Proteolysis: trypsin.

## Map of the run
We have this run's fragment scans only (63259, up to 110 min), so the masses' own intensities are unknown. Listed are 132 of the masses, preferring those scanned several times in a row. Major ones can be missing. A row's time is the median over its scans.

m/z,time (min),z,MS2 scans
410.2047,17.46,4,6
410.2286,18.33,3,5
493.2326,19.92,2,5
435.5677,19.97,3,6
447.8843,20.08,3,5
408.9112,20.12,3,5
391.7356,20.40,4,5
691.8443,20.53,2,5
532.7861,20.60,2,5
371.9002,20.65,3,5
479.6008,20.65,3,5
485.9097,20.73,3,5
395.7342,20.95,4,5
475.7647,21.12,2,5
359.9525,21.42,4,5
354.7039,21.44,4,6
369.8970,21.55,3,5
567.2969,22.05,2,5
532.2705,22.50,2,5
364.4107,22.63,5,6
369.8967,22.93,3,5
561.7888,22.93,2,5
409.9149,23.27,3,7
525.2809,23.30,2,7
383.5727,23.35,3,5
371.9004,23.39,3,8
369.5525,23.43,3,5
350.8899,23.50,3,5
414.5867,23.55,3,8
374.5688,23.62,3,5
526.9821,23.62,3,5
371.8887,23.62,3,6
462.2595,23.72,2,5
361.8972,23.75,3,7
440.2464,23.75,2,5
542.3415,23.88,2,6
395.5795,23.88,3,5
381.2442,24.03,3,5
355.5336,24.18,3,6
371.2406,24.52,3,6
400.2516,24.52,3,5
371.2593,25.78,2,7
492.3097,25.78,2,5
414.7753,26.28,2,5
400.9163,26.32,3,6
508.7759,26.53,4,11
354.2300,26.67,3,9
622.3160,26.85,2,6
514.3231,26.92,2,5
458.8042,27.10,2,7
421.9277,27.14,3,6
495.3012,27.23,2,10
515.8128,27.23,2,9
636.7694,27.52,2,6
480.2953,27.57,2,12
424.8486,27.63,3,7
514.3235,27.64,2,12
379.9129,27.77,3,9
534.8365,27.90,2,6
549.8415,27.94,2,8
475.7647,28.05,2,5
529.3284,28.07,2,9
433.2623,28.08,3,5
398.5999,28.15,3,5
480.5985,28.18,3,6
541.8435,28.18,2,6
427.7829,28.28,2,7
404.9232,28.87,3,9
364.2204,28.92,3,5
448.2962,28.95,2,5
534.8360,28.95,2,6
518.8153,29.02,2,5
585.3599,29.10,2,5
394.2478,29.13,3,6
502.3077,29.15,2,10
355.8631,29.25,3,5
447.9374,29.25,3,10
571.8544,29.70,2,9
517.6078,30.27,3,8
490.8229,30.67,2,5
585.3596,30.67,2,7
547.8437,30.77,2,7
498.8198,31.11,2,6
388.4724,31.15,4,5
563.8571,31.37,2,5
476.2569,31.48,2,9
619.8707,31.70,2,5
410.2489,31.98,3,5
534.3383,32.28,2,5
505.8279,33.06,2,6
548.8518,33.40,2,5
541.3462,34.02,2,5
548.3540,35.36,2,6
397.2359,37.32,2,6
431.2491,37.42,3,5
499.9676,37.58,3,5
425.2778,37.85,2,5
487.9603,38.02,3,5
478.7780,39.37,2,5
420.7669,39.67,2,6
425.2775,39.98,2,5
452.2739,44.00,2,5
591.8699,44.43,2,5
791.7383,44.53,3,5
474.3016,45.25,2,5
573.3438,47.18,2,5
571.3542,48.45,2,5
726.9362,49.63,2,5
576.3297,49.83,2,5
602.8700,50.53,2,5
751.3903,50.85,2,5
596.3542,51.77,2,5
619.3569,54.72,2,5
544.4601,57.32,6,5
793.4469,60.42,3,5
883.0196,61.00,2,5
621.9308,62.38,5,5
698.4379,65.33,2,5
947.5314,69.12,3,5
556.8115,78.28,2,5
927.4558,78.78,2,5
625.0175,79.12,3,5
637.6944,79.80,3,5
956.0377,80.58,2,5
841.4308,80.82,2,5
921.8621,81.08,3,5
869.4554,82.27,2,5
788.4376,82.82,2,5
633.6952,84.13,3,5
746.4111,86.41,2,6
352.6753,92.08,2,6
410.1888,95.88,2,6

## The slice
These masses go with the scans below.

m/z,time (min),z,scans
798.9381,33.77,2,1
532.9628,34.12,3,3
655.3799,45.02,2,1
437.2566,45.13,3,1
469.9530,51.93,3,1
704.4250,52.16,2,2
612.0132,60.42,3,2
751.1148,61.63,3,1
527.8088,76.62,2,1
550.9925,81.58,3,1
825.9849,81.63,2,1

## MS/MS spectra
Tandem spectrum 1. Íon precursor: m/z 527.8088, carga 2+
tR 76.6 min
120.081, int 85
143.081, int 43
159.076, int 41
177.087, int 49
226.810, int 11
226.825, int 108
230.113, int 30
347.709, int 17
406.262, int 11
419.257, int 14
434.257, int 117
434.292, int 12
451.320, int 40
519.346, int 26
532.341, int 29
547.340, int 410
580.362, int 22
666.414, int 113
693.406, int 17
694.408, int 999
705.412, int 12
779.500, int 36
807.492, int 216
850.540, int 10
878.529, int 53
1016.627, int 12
Best hit: [TMTpro]-ELFIAAS
Estimated probability: 98%
Peaks accounted for: immonium F (120.081) | internal-AA (143.081) | y2-H2O (159.076) | y2 (177.087) | y3-H2O (230.113) | a1 (406.262) | b1 (434.257) | a2 (519.346) | b2 (547.340) | a3 (666.414) | b3 (694.408) | a4 (779.500) | b4 (807.492) | a5 (850.540) | b5 (878.529)

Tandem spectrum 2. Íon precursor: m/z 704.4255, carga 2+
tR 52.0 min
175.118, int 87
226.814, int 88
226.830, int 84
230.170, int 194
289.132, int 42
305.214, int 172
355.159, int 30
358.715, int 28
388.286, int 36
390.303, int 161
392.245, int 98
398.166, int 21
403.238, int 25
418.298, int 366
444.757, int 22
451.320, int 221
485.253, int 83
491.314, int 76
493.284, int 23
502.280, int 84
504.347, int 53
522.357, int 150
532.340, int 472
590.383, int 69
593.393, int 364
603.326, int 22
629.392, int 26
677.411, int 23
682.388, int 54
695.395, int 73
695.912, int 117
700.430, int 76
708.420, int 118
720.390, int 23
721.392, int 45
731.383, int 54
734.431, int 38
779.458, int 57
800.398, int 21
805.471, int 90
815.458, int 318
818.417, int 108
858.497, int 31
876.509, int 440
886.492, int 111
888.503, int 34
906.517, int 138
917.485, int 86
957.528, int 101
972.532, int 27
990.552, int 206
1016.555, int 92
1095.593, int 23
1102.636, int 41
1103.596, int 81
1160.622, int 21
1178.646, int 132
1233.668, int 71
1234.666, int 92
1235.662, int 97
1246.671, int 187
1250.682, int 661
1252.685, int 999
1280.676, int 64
Best hit: [TMTpro]-LNPADAAK[TMTpro]
Estimated probability: 99%
Peaks accounted for: cleaved tag (305.214) | internal-PADA (355.159) | a1 (390.303) | internal-NPAD (398.166) | b1 (418.298) | y1 (451.320) | a2 (504.347) | y2 (522.357) | b2 (532.340) | y3 (593.393) | b3 (629.392) | precursor-NH3^2 (695.912) | b4 (700.430) | y4 (708.420) | y5 (779.458) | b5 (815.458) | y6-H2O (858.497) | y6 (876.509) | b6 (886.492) | b7 (957.528) | y7 (990.552)
Another precursor seems to contribute: [TMTpro]-SVVSGATPVMR, charge 2, m/z 704.40; its peaks: y1 (175.118) | b2 (491.314) | y4 (502.280) | b3 (590.383) | y5 (603.326) | b4 (677.411) | y7 (731.383) | b5 (734.431) | b6 (805.471) | y8 (818.417) | b7 (906.517) | y9 (917.485) | y10 (1016.555) | b9 (1102.636)

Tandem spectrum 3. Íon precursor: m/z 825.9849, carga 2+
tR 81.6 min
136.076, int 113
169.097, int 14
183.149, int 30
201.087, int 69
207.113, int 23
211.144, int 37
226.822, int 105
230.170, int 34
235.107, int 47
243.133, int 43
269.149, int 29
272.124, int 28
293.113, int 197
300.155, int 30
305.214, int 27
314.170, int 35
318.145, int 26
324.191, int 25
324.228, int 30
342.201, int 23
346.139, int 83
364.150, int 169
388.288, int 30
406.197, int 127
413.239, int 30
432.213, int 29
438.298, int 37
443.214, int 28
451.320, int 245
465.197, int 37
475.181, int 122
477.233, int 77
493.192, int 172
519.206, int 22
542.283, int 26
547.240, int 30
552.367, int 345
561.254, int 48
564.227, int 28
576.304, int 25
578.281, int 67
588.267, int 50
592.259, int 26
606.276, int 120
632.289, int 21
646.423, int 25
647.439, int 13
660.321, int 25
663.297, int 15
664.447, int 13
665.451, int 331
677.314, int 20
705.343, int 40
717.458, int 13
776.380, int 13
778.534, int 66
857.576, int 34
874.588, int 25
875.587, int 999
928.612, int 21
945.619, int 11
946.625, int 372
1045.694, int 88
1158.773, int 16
Best hit: EAYELVAPILTK[TMTpro]
Estimated probability: 99%
Peaks accounted for: immonium Y (136.076) | internal-AP (169.097) | internal-PI-CO (183.149) | b2 (201.087) | internal-AY-CO (207.113) | internal-PI (211.144) | internal-AY (235.107) | internal-EL (243.133) | internal-YE (293.113) | cleaved tag (305.214) | internal-ELV-H2O (324.191) | internal-PIL (324.228) | internal-ELV (342.201) | b3-H2O (346.139) | b3 (364.150) | internal-YEL (406.197) | internal-ELVA (413.239) | y1 (451.320) | a4 (465.197) | b4-H2O (475.181) | internal-AYEL (477.233) | b4 (493.192) | y2 (552.367) | a5 (578.281) | b5-H2O (588.267) | b5 (606.276) | y3-H2O (647.439) | y3 (665.451) | b6 (705.343) | b7 (776.380) | y4 (778.534) | y5-H2O (857.576) | y5 (875.587) | y6-H2O (928.612) | y6 (946.625) | y7 (1045.694) | y8 (1158.773)

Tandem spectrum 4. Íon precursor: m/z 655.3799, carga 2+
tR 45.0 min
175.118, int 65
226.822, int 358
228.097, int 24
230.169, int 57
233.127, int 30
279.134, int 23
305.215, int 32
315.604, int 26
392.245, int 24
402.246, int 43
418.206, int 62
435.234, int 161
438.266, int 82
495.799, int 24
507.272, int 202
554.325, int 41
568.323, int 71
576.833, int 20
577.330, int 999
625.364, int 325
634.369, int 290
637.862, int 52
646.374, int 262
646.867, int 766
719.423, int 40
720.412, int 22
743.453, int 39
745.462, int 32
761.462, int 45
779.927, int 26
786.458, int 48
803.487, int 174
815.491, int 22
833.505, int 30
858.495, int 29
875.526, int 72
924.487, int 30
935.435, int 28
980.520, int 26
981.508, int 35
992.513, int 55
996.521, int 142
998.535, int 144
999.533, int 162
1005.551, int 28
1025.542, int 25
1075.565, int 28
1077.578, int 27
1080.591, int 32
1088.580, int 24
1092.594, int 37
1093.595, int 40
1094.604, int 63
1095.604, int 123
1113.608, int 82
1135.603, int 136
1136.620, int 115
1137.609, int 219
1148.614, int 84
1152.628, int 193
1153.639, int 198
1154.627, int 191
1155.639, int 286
Best hit: [TMTpro]-SDVLRPYR
Estimated probability: 90%
Peaks accounted for: y1 (175.118) | cleaved tag (305.215) | b1 (392.245) | y6^2 (402.246) | y3-NH3 (418.206) | y3 (435.234) | b5^2 (438.266) | b2 (507.272) | b7^2 (568.323) | precursor-H2O^2 (646.374) | precursor-NH3^2 (646.867) | b4 (719.423) | y6-NH3 (786.458) | y6 (803.487) | b5-NH3 (858.495) | b5 (875.526)

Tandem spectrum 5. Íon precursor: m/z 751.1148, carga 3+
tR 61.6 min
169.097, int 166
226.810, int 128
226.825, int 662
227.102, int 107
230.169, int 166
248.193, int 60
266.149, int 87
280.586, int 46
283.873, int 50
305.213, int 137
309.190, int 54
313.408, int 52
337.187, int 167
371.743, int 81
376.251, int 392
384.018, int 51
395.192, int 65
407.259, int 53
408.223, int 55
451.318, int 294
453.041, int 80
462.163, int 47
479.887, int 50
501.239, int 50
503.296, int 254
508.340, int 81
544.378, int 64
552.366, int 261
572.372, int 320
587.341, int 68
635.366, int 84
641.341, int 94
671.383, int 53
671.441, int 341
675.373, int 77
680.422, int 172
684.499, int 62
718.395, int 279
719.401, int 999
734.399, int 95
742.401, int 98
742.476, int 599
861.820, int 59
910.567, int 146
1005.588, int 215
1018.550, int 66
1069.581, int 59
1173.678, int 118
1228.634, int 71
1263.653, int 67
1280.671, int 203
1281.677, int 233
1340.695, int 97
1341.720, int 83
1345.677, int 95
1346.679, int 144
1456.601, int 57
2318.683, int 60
Best hit: [TMTpro]-APVVAPAPAPAPEVQTK[TMTpro]
Estimated probability: 99%
Peaks accounted for: internal-PAP (266.149) | cleaved tag (305.213) | internal-APAP (337.187) | b1 (376.251) | internal-PAPE (395.192) | y1 (451.318) | y6^2 (503.296) | a3 (544.378) | y2 (552.366) | b3 (572.372) | y8^2 (587.341) | y10^2 (671.383) | b4 (671.441) | y3 (680.422) | b5 (742.476) | b7 (910.567) | y6 (1005.588) | y8 (1173.678)

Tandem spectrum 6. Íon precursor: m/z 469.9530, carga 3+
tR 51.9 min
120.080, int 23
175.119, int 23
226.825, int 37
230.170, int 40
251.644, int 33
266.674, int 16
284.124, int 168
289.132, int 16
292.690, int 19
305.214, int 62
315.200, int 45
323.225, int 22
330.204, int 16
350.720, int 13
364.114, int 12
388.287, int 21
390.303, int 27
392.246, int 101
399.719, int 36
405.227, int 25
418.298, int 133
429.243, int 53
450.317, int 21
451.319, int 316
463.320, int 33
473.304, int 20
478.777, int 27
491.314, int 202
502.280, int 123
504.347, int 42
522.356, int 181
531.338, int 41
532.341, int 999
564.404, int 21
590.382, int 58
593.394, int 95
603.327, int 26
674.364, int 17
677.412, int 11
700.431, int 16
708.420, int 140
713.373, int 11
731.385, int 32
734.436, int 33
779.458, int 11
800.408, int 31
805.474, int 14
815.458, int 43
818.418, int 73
Same neutral mass as scan 2, at another charge and at about the same time. Recurring here: scan 2's b2, b4, b5, y1, y2, y3, y4 and y5.
Best hit: [TMTpro]-LNPADAAK[TMTpro]
Estimated probability: 99%
Peaks accounted for: internal-PAD (284.124) | cleaved tag (305.214) | a1 (390.303) | b1 (418.298) | y1 (451.319) | a2 (504.347) | y2 (522.356) | b2 (532.341) | y3 (593.394) | b4 (700.431) | y4 (708.420) | y5 (779.458) | b5 (815.458)
Another precursor seems to contribute: [TMTpro]-SVVSGATPVMR, charge 3, m/z 469.94; its peaks: y1 (175.119) | y3 (405.227) | b2 (491.314) | y4 (502.280) | b3 (590.382) | y5 (603.327) | y6 (674.364) | b4 (677.412) | y7 (731.385) | b5 (734.436) | b6 (805.474) | y8 (818.418)

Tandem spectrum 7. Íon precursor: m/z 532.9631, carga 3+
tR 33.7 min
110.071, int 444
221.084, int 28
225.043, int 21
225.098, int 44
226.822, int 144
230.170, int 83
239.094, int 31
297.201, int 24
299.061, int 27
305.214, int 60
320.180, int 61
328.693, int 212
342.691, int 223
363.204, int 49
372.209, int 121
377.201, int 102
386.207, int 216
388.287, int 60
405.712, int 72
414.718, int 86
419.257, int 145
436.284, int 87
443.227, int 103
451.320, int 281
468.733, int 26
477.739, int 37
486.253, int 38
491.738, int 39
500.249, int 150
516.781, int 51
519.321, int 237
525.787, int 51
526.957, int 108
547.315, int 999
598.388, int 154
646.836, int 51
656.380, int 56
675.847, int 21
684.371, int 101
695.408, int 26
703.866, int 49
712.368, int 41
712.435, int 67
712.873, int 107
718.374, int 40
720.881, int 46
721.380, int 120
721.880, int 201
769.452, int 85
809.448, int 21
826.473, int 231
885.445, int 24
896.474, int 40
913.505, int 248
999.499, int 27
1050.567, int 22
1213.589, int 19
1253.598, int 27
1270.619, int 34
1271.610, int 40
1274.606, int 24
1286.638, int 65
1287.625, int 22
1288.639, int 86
Best hit: [TMTpro]-GGQHSGGNFK[TMTpro]
Estimated probability: 99%
Peaks accounted for: immonium H (110.071) | internal-HS (225.098) | cleaved tag (305.214) | b4^2 (342.691) | b5-H2O^2 (377.201) | b5^2 (386.207) | b6-H2O^2 (405.712) | b6^2 (414.718) | b2 (419.257) | b7^2 (443.227) | y1 (451.320) | b8-NH3^2 (491.738) | b8^2 (500.249) | y7-H2O^2 (516.781) | a3 (519.321) | y7^2 (525.787) | precursor-H2O^3 (526.957) | b3 (547.315) | y2 (598.388) | a4 (656.380) | b4 (684.371) | y3-NH3 (695.408) | y3 (712.435) | y4 (769.452) | y5-NH3 (809.448) | y5 (826.473) | b7 (885.445) | y6-NH3 (896.474) | y6 (913.505) | b8 (999.499) | y7 (1050.567)

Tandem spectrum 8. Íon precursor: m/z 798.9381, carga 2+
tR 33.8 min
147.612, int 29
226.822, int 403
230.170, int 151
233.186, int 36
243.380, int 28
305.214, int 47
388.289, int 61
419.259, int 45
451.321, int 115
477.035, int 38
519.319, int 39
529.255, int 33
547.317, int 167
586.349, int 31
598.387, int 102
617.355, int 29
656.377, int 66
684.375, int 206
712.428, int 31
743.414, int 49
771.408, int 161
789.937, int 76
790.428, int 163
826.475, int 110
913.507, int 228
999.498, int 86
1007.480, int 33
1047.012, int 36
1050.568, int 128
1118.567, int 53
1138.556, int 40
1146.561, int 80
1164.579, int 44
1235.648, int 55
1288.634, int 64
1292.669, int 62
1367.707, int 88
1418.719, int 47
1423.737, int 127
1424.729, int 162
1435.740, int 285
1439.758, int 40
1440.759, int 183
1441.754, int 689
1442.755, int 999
Same neutral mass as scan 7, at another charge and at about the same time. The peaks in common include scan 7's b4, b8, y1, y2, y3, y5, y6 and y7.
Best hit: [TMTpro]-GGQHSGGNFK[TMTpro]
Estimated probability: 99%
Peaks accounted for: cleaved tag (305.214) | b2 (419.259) | y1 (451.321) | a3 (519.319) | b3 (547.317) | y2 (598.387) | a4 (656.377) | b4 (684.375) | y3 (712.428) | a5 (743.414) | b5 (771.408) | precursor-H2O^2 (789.937) | precursor-NH3^2 (790.428) | y5 (826.475) | y6 (913.507) | b8 (999.498) | y7 (1050.568) | a9 (1118.567) | b9 (1146.561) | y9 (1235.648)

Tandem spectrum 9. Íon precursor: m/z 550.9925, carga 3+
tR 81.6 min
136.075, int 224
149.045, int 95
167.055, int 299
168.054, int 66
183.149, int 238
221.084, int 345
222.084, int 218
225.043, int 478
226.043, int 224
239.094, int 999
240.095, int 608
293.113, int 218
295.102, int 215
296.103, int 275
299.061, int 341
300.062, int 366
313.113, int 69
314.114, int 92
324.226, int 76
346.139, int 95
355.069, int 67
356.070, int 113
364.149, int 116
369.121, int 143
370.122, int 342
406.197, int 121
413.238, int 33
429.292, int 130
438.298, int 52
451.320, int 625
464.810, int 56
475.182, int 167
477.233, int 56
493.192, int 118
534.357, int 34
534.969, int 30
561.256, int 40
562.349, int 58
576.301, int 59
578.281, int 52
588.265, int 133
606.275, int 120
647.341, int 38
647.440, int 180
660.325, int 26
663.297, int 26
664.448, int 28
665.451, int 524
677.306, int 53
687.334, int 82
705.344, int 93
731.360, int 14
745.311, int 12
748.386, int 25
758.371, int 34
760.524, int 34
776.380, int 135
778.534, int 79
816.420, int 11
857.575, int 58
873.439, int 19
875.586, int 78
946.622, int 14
The same neutral mass as scan 3, in a different charge state and at about the same time. The peaks in common include that scan's b5, b6, b7, y1, y3, y4, y5 and y6.
Best hit: EAYELVAPILTK[TMTpro]
Estimated probability: 98%
Peaks accounted for: immonium Y (136.075) | y3-H2O^2 (324.226) | b3-H2O (346.139) | b3 (364.149) | internal-YEL (406.197) | internal-ELVA (413.238) | y5-H2O^2 (429.292) | y5^2 (438.298) | y1 (451.320) | y6-H2O^2 (464.810) | b4-H2O (475.182) | internal-AYEL (477.233) | b4 (493.192) | y2-H2O (534.357) | a5 (578.281) | b5-H2O (588.265) | b5 (606.275) | y3-H2O (647.440) | y3 (665.451) | b6-H2O (687.334) | b6 (705.344) | a7 (748.386) | b7-H2O (758.371) | y4-H2O (760.524) | b7 (776.380) | y4 (778.534) | y5-H2O (857.575) | b8 (873.439) | y5 (875.586) | y6 (946.622)

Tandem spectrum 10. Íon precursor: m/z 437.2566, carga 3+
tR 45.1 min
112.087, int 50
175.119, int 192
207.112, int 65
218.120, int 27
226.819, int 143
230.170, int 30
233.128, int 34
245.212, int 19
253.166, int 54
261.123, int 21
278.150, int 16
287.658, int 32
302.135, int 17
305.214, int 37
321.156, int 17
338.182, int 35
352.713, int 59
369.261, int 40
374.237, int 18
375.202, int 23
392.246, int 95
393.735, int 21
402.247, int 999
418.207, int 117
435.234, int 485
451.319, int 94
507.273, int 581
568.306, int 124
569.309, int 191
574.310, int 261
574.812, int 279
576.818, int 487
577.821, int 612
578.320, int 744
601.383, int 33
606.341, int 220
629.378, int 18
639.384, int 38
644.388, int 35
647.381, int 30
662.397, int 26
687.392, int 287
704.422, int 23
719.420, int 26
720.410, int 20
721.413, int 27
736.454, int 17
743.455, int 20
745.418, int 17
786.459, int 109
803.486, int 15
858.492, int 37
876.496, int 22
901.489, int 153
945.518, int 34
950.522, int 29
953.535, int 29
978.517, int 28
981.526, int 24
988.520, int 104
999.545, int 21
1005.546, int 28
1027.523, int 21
The same neutral mass as scan 4, at another charge and at about the same time. Recurring here: that scan's b1, b2, b4, y1, y3, y6 and y6^2.
Best hit: [TMTpro]-SDVLRPYR
Estimated probability: 99%
Peaks accounted for: immonium R-NH3 (112.087) | y1 (175.119) | y3^2 (218.120) | internal-PY-CO (233.128) | internal-PY (261.123) | y4-NH3^2 (287.658) | cleaved tag (305.214) | y2-NH3 (321.156) | y2 (338.182) | y5^2 (352.713) | internal-VLR (369.261) | b1 (392.246) | y6-NH3^2 (393.735) | y6^2 (402.247) | y3-NH3 (418.207) | y3 (435.234) | b2 (507.273) | y4-NH3 (574.310) | b3 (606.341) | y5-NH3 (687.392) | y5 (704.422) | b4 (719.420) | y6-NH3 (786.459) | y6 (803.486) | b5-NH3 (858.492) | y7-NH3 (901.489)

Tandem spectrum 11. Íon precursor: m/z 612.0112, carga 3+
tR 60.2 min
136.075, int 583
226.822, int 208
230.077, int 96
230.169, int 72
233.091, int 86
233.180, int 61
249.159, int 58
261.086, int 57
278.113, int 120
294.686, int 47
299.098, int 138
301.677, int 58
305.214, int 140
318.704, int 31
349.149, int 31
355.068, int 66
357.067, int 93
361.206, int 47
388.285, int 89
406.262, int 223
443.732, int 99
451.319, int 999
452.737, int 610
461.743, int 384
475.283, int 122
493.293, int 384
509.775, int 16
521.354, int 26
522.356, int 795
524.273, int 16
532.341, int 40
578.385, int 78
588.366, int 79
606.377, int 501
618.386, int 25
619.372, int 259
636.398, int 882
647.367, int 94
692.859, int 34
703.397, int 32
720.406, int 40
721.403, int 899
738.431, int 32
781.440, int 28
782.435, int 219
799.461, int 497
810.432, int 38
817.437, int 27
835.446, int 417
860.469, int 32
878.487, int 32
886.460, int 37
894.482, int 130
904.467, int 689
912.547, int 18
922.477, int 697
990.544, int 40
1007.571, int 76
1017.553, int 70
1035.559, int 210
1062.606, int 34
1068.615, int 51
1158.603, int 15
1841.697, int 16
Best hit: [TMTpro]-TSLDNSLYNAK[TMTpro]
Estimated probability: 99%
Peaks accounted for: immonium Y (136.075) | internal-DN (230.077) | internal-YN (278.113) | cleaved tag (305.214) | y3^2 (318.704) | internal-YNA (349.149) | b1 (406.262) | y1 (451.319) | b2-H2O (475.283) | b2 (493.293) | y2 (522.356) | a3 (578.385) | b3-H2O (588.366) | b3 (606.377) | y3-H2O (618.386) | y3-NH3 (619.372) | y3 (636.398) | b4-H2O (703.397) | b4 (721.403) | y4-NH3 (782.435) | y4 (799.461) | b5-H2O (817.437) | b5 (835.446) | a6 (894.482) | b6-H2O (904.467) | y5 (912.547) | b6 (922.477) | a7 (1007.571) | b7-H2O (1017.553) | b7 (1035.559)

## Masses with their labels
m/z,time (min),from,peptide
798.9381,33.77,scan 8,[TMTpro]-GGQHSGGNFK[TMTpro]
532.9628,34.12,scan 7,[TMTpro]-GGQHSGGNFK[TMTpro]
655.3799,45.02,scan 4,[TMTpro]-SDVLRPYR
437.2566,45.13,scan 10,[TMTpro]-SDVLRPYR
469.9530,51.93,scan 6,[TMTpro]-LNPADAAK[TMTpro]
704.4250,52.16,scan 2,[TMTpro]-LNPADAAK[TMTpro]
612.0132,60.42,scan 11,[TMTpro]-TSLDNSLYNAK[TMTpro]
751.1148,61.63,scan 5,[TMTpro]-APVVAPAPAPAPEVQTK[TMTpro]
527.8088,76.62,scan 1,[TMTpro]-ELFIAAS
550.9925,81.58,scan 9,EAYELVAPILTK[TMTpro]
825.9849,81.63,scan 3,EAYELVAPILTK[TMTpro]